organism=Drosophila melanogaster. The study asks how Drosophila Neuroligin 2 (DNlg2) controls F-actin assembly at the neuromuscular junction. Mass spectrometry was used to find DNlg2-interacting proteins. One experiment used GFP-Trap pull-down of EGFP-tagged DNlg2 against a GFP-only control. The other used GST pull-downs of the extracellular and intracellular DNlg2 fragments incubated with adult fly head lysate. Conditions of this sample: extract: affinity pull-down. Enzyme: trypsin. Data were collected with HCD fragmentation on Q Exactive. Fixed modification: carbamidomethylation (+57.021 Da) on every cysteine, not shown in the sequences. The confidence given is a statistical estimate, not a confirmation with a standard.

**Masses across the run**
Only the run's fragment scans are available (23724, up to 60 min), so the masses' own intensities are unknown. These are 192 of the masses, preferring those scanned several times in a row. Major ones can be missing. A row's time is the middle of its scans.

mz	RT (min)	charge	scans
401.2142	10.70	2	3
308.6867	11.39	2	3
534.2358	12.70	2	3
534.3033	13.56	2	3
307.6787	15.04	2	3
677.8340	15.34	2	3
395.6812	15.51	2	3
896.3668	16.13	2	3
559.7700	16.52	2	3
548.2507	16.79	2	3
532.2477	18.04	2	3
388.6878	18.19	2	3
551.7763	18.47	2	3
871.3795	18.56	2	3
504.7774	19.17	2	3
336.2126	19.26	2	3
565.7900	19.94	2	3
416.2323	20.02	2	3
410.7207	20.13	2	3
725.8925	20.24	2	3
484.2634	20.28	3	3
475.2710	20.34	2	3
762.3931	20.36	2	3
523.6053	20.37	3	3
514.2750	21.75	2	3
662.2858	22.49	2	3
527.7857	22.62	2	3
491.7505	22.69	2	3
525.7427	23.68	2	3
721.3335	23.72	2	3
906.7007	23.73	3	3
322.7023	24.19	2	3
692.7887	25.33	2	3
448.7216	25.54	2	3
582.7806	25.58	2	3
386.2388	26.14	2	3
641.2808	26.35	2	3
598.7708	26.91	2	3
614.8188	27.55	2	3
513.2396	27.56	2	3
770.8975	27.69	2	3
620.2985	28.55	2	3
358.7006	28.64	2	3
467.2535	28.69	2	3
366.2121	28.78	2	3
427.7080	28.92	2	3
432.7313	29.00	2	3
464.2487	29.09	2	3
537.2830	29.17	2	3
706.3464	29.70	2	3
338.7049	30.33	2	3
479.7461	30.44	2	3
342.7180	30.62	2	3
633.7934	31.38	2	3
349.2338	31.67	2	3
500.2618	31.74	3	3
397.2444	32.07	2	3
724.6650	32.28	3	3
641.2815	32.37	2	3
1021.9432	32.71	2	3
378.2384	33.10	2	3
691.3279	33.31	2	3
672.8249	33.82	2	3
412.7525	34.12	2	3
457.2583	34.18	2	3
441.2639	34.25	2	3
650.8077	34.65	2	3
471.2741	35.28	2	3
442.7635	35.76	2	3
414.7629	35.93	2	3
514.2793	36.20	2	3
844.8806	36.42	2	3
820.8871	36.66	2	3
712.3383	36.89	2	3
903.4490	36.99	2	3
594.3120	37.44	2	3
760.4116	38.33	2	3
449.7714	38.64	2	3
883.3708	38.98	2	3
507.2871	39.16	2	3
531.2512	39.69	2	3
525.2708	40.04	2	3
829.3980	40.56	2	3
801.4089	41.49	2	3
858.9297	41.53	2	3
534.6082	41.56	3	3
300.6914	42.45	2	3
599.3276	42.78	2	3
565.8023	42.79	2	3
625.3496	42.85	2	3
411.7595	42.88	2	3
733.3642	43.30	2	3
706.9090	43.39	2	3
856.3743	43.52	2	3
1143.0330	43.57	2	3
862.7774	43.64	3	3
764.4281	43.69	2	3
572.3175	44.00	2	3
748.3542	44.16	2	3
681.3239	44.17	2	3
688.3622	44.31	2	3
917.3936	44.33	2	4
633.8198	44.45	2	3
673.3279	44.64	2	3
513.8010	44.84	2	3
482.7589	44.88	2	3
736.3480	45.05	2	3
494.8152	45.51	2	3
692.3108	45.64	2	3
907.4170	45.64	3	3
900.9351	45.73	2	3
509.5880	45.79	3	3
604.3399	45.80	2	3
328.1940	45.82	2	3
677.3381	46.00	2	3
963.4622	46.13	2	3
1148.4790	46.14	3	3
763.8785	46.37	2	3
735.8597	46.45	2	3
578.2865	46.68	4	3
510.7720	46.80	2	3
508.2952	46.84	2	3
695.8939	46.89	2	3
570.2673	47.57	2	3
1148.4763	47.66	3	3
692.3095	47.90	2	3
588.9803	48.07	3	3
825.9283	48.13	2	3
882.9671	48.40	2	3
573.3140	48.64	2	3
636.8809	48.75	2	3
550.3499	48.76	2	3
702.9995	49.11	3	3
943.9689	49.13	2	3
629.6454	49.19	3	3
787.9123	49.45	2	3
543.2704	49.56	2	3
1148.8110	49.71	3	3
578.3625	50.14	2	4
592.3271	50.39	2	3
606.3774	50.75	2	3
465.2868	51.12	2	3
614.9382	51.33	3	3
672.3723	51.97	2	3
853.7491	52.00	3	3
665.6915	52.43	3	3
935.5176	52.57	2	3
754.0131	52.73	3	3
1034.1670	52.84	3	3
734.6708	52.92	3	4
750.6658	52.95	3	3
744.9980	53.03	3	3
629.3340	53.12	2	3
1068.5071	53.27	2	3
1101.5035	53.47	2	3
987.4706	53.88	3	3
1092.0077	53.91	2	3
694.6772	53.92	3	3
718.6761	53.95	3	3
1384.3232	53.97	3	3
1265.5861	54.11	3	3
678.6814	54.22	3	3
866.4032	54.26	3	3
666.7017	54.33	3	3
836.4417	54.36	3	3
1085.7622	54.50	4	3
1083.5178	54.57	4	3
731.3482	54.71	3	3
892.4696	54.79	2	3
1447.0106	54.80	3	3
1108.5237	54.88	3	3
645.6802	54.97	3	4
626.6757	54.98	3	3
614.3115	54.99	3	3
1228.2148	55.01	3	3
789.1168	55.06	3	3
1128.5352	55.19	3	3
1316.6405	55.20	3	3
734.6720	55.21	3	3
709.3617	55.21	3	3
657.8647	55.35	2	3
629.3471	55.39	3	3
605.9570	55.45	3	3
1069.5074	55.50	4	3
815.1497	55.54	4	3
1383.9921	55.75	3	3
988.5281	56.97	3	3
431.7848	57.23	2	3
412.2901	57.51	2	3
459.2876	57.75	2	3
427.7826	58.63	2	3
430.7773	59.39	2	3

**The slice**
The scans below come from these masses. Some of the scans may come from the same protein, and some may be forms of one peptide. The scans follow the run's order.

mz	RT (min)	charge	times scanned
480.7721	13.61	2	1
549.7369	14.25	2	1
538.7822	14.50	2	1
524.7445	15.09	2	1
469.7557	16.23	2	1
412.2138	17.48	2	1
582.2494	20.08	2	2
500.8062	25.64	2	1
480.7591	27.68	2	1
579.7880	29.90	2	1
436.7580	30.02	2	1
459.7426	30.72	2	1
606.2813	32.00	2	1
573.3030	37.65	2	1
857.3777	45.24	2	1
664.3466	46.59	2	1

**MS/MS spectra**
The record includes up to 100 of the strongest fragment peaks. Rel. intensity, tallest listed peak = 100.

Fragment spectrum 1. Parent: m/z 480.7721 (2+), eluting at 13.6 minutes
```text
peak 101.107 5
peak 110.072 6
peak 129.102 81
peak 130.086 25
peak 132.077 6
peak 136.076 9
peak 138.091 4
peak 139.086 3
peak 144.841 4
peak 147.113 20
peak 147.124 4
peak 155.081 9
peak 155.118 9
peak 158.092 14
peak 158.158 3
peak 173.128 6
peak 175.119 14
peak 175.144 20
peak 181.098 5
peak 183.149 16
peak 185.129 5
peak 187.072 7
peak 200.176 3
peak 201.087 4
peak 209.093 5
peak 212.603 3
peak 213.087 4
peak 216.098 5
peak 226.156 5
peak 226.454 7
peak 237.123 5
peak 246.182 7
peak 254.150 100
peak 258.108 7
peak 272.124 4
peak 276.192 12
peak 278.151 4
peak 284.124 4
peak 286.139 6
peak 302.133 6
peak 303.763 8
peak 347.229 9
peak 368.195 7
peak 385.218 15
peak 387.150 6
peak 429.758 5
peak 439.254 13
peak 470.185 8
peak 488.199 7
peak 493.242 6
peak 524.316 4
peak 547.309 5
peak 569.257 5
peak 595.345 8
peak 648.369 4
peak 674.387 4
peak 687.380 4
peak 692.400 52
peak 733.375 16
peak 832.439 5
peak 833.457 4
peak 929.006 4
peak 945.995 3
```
Potential peptides:
1. KVDAAETVK (prob. 90%)
Ion assignments: 101.107 a1; 129.102 y1-18; 130.086 y1-17; 147.113 y1; 200.176 a2; 246.182 y2; 347.229 y3; 547.309 y5; 733.375 y7; 832.439 y8

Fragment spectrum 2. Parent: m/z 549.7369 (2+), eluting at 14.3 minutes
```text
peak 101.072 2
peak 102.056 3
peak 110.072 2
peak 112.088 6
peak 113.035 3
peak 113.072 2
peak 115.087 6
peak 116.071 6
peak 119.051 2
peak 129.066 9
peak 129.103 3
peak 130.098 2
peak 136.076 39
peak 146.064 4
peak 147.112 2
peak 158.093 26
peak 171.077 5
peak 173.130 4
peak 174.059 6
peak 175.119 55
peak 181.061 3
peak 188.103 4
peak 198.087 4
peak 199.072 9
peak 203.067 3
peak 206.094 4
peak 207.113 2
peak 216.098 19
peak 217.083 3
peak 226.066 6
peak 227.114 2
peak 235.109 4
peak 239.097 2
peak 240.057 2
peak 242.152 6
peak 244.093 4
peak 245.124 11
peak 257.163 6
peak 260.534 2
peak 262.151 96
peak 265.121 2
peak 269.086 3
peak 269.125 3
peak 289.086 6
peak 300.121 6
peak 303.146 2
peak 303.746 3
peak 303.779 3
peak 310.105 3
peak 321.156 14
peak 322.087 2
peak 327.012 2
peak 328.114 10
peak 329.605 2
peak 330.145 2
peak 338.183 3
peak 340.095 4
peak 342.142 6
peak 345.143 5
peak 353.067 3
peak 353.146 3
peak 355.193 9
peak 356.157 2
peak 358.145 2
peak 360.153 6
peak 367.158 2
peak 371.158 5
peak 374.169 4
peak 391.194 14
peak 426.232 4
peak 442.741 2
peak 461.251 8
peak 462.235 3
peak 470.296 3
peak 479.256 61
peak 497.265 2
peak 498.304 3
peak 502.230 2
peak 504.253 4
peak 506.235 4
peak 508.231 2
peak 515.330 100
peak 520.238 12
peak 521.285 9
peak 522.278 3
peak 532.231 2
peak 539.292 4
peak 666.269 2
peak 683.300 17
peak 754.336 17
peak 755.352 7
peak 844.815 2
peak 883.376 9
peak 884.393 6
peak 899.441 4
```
Potential peptides:
1. TNEAYESER (prob. 99%)
Ion assignments: 102.056 imm(E); 112.088 imm(R-17); 136.076 imm(Y); 158.093 y1-17; 175.119 y1; 188.103 a2; 198.087 b2-18; 199.072 b2-17; 216.098 b2; 328.114 b3-17; 345.143 b3; 374.169 y3-17; 391.194 y3; 502.230 y4-18; 520.238 y4; 666.269 y5-17; 683.300 y5; 754.336 y6; 883.376 y7

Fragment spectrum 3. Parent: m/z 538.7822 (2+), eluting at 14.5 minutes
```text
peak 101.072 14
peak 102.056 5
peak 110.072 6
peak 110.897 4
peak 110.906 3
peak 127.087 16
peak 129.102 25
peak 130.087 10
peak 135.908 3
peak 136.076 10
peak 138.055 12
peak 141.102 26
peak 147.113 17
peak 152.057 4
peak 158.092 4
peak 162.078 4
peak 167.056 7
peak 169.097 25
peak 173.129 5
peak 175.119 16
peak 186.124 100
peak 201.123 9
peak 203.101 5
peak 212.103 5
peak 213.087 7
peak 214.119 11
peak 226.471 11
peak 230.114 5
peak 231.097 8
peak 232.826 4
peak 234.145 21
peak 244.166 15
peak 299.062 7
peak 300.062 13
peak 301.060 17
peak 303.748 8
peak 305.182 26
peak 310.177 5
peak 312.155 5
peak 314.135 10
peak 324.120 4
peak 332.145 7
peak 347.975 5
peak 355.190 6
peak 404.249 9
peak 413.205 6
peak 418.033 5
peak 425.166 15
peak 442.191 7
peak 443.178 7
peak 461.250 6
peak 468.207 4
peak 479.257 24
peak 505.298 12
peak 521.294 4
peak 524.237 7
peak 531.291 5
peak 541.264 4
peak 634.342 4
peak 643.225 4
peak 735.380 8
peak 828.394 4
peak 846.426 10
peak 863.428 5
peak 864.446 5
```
Potential peptides:
1. NVQTETVASK (prob. 99%)
Ion assignments: 101.072 imm(Q); 102.056 imm(E); 129.102 y1-18; 130.087 y1-17; 147.113 y1; 186.124 a2; 214.119 b2; 234.145 y2; 305.182 y3; 314.135 internal TET-18; 332.145 internal TET; 404.249 y4; 505.298 y5; 634.342 y6; 846.426 y8-17

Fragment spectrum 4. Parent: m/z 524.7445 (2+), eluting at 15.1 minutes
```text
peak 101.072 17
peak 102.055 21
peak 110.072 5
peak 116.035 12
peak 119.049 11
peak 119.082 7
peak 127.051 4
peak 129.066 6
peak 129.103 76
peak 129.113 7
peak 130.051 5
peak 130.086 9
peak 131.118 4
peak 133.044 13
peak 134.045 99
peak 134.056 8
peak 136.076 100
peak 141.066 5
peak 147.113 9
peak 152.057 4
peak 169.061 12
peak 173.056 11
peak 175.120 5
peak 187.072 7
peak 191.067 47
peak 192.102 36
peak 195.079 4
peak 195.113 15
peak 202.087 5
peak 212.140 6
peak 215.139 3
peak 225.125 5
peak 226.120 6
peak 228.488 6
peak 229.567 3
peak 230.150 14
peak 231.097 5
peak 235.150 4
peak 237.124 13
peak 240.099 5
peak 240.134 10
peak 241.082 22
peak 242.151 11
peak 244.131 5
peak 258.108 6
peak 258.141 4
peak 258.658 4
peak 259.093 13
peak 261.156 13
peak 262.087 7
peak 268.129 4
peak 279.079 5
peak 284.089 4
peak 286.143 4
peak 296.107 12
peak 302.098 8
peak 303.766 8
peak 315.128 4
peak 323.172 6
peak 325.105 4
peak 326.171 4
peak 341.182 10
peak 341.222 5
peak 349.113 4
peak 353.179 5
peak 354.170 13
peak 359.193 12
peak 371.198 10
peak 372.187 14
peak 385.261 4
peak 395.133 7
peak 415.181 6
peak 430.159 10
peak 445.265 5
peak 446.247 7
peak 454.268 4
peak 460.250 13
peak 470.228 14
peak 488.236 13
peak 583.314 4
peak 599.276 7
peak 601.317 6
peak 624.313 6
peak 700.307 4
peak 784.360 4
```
Potential peptides:
1. EGALGNGQM(+15.99)R (prob. 25%)
Ion assignments: 101.072 imm(Q); 102.055 a1; 129.113 imm(R); 169.061 b2-18; 175.120 y1; 187.072 b2; 240.099 b3-18; 258.108 b3; 353.179 b4-18; 371.198 b4; 599.276 b7

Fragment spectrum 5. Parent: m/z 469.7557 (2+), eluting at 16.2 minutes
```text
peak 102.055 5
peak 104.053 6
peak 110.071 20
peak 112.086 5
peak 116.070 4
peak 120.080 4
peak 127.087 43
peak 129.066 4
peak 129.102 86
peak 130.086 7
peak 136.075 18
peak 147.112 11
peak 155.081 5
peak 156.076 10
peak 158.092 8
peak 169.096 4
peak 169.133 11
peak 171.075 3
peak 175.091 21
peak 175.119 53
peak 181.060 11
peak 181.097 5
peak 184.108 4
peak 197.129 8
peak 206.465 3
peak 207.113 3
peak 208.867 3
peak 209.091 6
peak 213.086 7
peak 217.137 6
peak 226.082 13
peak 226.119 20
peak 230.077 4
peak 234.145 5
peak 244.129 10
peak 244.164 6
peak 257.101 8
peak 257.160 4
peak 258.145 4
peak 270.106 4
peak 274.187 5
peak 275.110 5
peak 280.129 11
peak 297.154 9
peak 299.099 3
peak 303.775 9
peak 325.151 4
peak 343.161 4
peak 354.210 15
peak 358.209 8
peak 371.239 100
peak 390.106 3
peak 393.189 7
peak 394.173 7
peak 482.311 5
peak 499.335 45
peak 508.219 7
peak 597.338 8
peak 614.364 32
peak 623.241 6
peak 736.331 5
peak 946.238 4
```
Potential peptides:
1. (-17.03)-QNVDKPVR (prob. 99%)
Ion assignments: 112.086 imm(R-17); 158.092 y1-17; 175.119 y1; 226.082 b2; 257.160 y2-17; 274.187 y2; 297.154 a3; 325.151 b3; 354.210 y3-17; 371.239 y3; 482.311 y4-17; 499.335 y4; 597.338 y5-17; 614.364 y5
Another precursor seems to contribute: AMIDNCSK/2 at m/z 469.71, with 147.112 y1; 234.145 y2; 394.173 y3; 508.219 y4; 623.241 y5; 736.331 y6

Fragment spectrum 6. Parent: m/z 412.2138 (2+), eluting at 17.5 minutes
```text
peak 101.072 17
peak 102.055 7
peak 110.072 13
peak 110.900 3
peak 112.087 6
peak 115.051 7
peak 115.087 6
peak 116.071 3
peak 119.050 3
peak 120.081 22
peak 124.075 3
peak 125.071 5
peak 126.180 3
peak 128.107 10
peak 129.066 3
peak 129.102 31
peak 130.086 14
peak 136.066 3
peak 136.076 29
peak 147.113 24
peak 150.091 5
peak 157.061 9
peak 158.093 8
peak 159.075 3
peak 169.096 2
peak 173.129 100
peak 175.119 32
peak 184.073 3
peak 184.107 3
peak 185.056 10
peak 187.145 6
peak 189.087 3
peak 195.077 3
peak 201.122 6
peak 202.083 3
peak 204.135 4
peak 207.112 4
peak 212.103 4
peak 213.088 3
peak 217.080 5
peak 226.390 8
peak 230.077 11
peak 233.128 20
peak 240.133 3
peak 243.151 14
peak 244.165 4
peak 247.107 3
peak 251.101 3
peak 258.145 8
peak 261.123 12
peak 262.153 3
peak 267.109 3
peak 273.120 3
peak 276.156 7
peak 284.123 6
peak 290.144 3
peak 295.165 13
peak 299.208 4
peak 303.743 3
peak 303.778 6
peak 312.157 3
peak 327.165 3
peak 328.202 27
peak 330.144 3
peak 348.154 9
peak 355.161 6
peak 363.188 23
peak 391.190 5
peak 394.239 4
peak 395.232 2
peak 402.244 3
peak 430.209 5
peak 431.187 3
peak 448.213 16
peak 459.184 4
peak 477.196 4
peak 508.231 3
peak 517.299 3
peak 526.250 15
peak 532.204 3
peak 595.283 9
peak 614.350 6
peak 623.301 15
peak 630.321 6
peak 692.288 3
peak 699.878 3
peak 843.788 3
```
Potential peptides:
1. TVPYSEK (prob. 98%)
Ion assignments: 102.055 imm(E); 129.102 y1-18; 130.086 y1-17; 136.076 imm(Y); 147.113 y1; 173.129 a2; 201.122 b2; 258.145 y2-18; 276.156 y2; 312.157 y5^2; 330.144 internal PYS-18; 348.154 internal PYS; 363.188 y3; 477.196 internal PYSE; 526.250 y4; 623.301 y5

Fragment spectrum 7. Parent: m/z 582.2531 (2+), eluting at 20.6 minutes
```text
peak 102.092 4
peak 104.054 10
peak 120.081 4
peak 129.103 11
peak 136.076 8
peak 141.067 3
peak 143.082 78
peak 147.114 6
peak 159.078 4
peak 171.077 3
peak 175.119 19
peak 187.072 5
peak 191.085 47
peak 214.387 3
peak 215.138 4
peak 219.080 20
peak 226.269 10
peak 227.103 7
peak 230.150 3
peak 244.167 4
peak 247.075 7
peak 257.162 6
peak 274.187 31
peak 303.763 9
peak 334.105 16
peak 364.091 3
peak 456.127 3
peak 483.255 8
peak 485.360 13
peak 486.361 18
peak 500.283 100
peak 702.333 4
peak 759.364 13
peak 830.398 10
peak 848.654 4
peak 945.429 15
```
Potential peptides:
1. SMDAGSDPEVR (prob. 99%)
Ion assignments: 104.054 imm(M); 159.078 internal DA-28; 175.119 y1; 187.072 internal DA; 191.085 a2; 219.080 b2; 227.103 internal PE; 247.075 internal MD; 257.162 y2-17; 274.187 y2; 334.105 b3; 483.255 y4-17; 500.283 y4; 759.364 y7; 830.398 y8; 945.429 y9

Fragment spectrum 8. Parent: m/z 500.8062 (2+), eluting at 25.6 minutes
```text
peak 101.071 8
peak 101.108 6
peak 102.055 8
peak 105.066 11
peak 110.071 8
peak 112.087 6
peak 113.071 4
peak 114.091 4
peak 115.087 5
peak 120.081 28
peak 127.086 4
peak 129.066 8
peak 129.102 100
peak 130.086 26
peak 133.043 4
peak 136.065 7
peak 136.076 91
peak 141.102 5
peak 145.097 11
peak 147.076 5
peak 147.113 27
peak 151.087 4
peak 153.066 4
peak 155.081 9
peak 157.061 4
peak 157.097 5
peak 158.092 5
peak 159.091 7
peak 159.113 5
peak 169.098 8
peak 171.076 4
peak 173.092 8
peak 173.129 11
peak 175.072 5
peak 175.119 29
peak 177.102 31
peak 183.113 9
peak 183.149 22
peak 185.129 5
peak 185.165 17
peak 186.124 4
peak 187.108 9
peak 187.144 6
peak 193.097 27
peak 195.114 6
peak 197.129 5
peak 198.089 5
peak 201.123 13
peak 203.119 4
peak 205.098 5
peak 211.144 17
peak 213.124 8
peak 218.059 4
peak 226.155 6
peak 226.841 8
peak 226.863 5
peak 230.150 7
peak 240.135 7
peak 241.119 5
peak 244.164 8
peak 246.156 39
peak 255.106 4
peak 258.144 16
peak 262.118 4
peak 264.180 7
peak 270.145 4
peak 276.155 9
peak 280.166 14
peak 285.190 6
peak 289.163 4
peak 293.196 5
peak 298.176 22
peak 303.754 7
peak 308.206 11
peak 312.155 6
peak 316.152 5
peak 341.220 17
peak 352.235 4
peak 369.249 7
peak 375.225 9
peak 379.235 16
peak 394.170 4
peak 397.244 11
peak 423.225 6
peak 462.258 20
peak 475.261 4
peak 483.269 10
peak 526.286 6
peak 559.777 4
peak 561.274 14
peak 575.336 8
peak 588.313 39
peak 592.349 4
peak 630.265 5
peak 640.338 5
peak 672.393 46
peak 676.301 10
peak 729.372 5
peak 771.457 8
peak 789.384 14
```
Potential peptides:
1. KTVPLSVEK (prob. 99%)
Ion assignments: 101.108 a1; 102.055 imm(E); 129.102 y1-18; 130.086 y1-17; 147.113 y1; 213.124 b2-17; 230.150 b2; 258.144 y2-18; 276.155 y2; 375.225 y3; 462.258 y4; 575.336 y5; 672.393 y6; 771.457 y7

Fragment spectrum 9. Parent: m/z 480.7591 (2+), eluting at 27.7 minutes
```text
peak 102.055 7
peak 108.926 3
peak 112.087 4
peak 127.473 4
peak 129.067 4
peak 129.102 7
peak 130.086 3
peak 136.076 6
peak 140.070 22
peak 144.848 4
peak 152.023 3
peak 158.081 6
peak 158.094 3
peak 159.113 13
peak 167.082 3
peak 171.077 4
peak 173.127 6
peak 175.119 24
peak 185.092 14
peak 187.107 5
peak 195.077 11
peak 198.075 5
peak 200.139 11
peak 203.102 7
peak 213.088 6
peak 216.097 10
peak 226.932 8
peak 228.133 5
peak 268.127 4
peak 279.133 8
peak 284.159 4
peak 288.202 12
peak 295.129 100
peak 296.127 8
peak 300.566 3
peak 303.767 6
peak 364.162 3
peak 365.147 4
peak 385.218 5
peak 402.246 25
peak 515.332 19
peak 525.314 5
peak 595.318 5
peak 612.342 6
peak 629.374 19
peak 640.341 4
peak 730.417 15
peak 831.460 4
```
Potential peptides:
1. ETTNINLR (prob. 99%)
Ion assignments: 102.055 a1; 112.087 imm(R-17); 158.094 y1-17; 175.119 y1; 203.102 a2; 213.088 b2-18; 288.202 y2; 385.218 y3-17; 402.246 y3; 515.332 y4; 612.342 y5-17; 629.374 y5; 730.417 y6; 831.460 y7

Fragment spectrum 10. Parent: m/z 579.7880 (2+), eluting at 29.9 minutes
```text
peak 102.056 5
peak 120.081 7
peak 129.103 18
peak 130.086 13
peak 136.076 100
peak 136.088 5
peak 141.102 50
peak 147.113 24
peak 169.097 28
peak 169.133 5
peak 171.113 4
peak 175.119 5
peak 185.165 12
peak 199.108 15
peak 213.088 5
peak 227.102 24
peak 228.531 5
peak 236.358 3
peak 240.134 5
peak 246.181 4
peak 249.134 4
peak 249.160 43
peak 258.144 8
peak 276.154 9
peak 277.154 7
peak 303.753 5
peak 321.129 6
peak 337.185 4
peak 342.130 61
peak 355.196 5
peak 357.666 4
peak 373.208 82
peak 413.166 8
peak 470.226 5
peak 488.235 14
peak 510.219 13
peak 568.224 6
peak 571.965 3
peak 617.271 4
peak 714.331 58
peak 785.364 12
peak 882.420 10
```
Potential peptides:
1. LYPAPEDPEK (prob. 99%)
Ion assignments: 102.056 imm(E); 129.103 y1-18; 130.086 y1-17; 136.076 imm(Y); 141.102 internal PA-28; 147.113 y1; 169.097 internal PA; 199.108 internal PE-28; 213.088 internal DP; 227.102 internal PE; 249.160 a2; 258.144 y2-18; 276.154 y2; 277.154 b2; 342.130 internal PED; 355.196 y3-18; 357.666 y6^2; 373.208 y3; 413.166 internal APED; 470.226 y4-18; 488.235 y4; 510.219 internal PAPED; 568.224 internal PEDPE; 617.271 y5; 714.331 y6; 785.364 y7; 882.420 y8

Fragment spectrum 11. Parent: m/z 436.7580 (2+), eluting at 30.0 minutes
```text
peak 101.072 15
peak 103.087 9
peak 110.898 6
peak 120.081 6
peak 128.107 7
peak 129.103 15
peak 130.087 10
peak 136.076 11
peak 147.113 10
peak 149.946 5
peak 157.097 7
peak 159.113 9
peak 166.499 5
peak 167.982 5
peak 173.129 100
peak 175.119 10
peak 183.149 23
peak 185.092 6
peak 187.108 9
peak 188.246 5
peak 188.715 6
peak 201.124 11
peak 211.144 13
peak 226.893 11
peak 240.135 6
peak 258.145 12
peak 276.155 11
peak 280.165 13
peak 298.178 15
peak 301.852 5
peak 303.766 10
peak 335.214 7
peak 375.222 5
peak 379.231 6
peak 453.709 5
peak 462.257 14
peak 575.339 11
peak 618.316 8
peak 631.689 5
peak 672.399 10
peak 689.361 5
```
Relative to scan 8, the neutral mass is about 128.10 Da lighter. Recurring here: that scan's y1, y2, y3, y4, y5 and y6.
Potential peptides:
1. TVPLSVEK (prob. 99%)
Ion assignments: 129.103 y1-18; 130.087 y1-17; 147.113 y1; 159.113 internal SV-28; 173.129 a2; 183.149 internal PL-28; 187.108 internal SV; 201.124 b2; 211.144 internal PL; 258.145 y2-18; 276.155 y2; 280.165 b3-18; 298.178 b3; 375.222 y3; 462.257 y4; 575.339 y5; 672.399 y6

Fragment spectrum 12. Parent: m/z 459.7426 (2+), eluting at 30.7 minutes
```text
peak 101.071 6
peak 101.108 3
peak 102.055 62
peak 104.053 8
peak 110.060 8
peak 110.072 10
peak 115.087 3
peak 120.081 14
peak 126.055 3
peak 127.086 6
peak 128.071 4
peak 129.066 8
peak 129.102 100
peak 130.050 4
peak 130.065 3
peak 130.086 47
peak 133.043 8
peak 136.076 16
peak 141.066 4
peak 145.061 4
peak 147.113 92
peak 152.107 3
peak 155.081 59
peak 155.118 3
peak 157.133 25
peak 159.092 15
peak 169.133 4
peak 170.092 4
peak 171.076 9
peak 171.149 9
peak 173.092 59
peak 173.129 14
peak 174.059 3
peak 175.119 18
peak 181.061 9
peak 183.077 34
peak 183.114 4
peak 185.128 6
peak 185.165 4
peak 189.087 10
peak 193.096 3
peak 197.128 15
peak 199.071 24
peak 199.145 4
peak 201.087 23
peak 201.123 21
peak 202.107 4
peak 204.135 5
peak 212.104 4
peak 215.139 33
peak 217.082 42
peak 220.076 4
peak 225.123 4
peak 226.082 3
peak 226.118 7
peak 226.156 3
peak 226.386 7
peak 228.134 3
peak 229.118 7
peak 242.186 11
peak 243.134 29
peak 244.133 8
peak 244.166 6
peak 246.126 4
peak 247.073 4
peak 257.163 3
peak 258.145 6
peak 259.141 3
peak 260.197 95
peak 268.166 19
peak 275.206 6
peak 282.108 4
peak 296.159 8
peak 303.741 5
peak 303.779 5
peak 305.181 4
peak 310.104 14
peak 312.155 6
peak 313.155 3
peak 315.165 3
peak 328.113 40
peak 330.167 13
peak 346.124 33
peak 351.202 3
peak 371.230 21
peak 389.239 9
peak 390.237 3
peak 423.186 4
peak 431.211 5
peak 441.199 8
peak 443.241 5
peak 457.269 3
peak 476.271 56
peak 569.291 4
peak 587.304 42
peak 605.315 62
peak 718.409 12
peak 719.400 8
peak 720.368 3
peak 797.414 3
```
Potential peptides:
1. EAIESELK (prob. 99%)
Ion assignments: 101.108 imm(K); 102.055 a1; 129.102 y1-18; 130.086 y1-17; 147.113 y1; 157.133 internal AI-28; 173.092 a2; 183.077 b2-18; 185.128 internal AI; 189.087 internal ES-28; 199.071 internal ES-18; 201.087 b2; 215.139 internal IE-28; 217.082 internal ES; 225.123 internal IE-18; 242.186 y2-18; 243.134 internal IE; 260.197 y2; 296.159 b3-18; 312.155 internal IES-18; 328.113 internal ESE-18; 330.167 internal IES; 346.124 internal ESE; 371.230 y3-18; 389.239 y3; 476.271 y4; 587.304 y5-18; 605.315 y5

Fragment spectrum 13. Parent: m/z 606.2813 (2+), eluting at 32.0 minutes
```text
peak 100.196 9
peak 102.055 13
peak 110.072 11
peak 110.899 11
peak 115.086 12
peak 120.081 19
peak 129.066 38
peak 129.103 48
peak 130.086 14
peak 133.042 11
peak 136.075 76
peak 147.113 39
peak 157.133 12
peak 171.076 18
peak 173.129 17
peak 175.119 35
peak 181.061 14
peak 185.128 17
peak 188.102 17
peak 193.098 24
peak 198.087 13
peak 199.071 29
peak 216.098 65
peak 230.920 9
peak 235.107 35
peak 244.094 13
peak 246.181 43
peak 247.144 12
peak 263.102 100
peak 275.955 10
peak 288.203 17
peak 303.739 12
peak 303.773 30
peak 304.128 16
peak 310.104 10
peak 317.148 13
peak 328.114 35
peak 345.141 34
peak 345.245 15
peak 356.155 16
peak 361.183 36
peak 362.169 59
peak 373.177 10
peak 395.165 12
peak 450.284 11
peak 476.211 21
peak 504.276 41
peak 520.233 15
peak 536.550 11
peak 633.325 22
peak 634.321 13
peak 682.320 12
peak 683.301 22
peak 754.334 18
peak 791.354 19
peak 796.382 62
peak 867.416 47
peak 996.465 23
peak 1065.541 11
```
Relative to scan 2, the neutral mass is about 113.09 Da heavier. The peaks in common include that scan's b2 and b3. Moved by the same mass: that scan's y1 to 288.203 (y2 here), y3 to 504.276 (y4 here), y4 to 633.325 (y5 here), y5 to 796.382 (y6 here), y6 to 867.416 (y7 here).
Potential peptides:
1. TNEAYESERL (prob. 99%)
Ion assignments: 102.055 imm(E); 136.075 imm(Y); 188.102 a2; 198.087 b2-18; 199.071 b2-17; 216.098 b2; 288.203 y2; 317.148 a3; 328.114 b3-17; 345.141 b3; 504.276 y4; 633.325 y5; 796.382 y6; 867.416 y7; 996.465 y8

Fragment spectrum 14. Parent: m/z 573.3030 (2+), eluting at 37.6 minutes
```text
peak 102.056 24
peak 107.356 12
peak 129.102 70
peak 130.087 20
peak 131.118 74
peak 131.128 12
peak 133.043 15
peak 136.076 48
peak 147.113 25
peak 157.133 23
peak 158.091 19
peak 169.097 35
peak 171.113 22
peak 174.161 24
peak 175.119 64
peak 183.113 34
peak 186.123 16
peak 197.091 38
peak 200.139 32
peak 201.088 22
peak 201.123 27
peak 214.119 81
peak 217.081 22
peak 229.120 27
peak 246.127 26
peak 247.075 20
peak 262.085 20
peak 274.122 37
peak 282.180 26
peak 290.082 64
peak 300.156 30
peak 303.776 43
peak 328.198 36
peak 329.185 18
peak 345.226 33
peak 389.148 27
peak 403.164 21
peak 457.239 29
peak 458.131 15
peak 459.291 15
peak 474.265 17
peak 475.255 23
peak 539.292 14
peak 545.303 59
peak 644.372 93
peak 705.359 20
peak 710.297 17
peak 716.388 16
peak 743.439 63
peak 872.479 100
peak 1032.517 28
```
Potential peptides:
1. ICEVVAEVAR (prob. 99%)
Ion assignments: 102.056 imm(E); 133.043 imm(C(cam)); 158.091 y1-17; 175.119 y1; 246.127 a2; 274.122 b2; 300.156 internal VAE; 328.198 y3-17; 345.226 y3; 389.148 internal CEV; 403.164 b3; 457.239 y4-17; 474.265 y4; 545.303 y5; 644.372 y6; 743.439 y7; 872.479 y8; 1032.517 y9

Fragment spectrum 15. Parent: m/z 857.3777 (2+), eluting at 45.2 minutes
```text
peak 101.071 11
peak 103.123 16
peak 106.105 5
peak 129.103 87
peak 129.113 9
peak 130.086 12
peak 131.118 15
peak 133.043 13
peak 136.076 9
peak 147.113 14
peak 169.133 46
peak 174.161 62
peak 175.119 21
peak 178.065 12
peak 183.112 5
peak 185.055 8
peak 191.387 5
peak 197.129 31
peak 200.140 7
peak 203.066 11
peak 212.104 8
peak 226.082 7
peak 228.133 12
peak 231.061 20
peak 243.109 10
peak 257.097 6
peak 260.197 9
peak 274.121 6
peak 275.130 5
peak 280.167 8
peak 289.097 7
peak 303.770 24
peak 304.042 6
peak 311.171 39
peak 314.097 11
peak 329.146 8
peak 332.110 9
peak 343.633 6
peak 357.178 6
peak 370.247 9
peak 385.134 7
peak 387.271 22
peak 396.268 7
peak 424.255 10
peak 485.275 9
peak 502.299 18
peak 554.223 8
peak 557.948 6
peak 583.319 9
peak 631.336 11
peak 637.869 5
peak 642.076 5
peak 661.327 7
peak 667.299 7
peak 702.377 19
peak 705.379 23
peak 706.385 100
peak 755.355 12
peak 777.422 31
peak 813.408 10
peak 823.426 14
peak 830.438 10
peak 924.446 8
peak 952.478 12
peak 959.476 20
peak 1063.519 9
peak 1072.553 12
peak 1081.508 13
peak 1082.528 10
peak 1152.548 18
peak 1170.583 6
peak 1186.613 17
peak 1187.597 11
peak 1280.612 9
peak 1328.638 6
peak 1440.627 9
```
Potential peptides:
1. LCCQAEESYADVLR (prob. 90%)
Ion assignments: 101.071 imm(Q); 129.113 imm(R); 133.043 imm(C(cam)); 136.076 imm(Y); 175.119 y1; 274.121 b2; 370.247 y3-17; 387.271 y3; 485.275 y4-17; 502.299 y4; 823.426 y7; 952.478 y8; 1063.519 y9-18; 1081.508 y9; 1152.548 y10; 1280.612 y11; 1440.627 y12
Another precursor seems to contribute: DDTPVNLEQAENQLK/2 at m/z 857.42, with 147.113 y1; 231.061 b2; 260.197 y2; 332.110 b3; 631.336 y5; 702.377 y6; 755.355 b7; 830.438 y7; 959.476 y8; 1072.553 y9

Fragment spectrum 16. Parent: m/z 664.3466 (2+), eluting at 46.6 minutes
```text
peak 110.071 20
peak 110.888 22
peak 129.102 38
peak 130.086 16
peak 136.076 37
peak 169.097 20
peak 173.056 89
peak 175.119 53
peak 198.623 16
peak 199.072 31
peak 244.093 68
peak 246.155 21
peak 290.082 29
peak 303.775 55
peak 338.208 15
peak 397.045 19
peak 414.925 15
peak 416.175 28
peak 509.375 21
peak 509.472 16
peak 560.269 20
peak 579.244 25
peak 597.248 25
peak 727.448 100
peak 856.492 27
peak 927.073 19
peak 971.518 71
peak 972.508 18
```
Potential peptides:
1. DGAIDEPALSLAR (prob. 99%)
Ion assignments: 169.097 internal PA; 173.056 b2; 175.119 y1; 244.093 b3; 246.155 y2; 727.448 y7; 856.492 y8; 971.518 y9

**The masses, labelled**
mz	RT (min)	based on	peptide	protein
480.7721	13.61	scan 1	KVDAAETVK	Pka-C1
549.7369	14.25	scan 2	TNEAYESER	Vmat
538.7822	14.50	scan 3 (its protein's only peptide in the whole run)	NVQTETVASK	c11.1 (rests on one peptide)
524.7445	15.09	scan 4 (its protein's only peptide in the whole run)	EGALGNGQM(+15.99)R (only a guess)	HDC18073 (Q6III9), if the peptide is right (rests on one peptide)
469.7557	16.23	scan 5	(-17.03)-QNVDKPVR	Grasp65
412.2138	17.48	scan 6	TVPYSEK	rept
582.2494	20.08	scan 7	SMDAGSDPEVR	Karybeta3
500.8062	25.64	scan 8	KTVPLSVEK	Trxr1
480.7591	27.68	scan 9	ETTNINLR	CG8306
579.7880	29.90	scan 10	LYPAPEDPEK	CG8306
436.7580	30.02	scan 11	TVPLSVEK	Trxr1
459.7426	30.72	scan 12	EAIESELK	ALiX
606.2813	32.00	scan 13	TNEAYESERL	Vmat
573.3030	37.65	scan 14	ICEVVAEVAR	Karybeta3
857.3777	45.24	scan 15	LCCQAEESYADVLR	ALiX
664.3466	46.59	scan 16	DGAIDEPALSLAR	ALiX

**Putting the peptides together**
- Scans 2 and 13: 2 peptides of GH10249p (Vmat, Q8IH57). These scans cover residues 637-646 of its 646 residues.
- Scans 7 and 14: 2 peptides of FI07923p (Karybeta3, Q9VN44). These scans cover residues 106-115 and 177-187 of its 1105 residues.
- Scans 8 and 11: 2 peptides of Thioredoxin reductase 1, mitochondrial (Trxr1, P91938). These scans cover residues 352-360 of its 596 residues.
- Scans 9 and 10: 2 peptides of Putative fatty acyl-CoA reductase CG8306 (CG8306, Q960W6). These scans cover residues 126-133 and 170-179 of its 516 residues.
- Scans 12, 15 and 16: 3 peptides of ALG-2 interacting protein X (ALiX, Q9VB05). These scans cover residues 215-228, 569-576 and 593-605 of its 836 residues.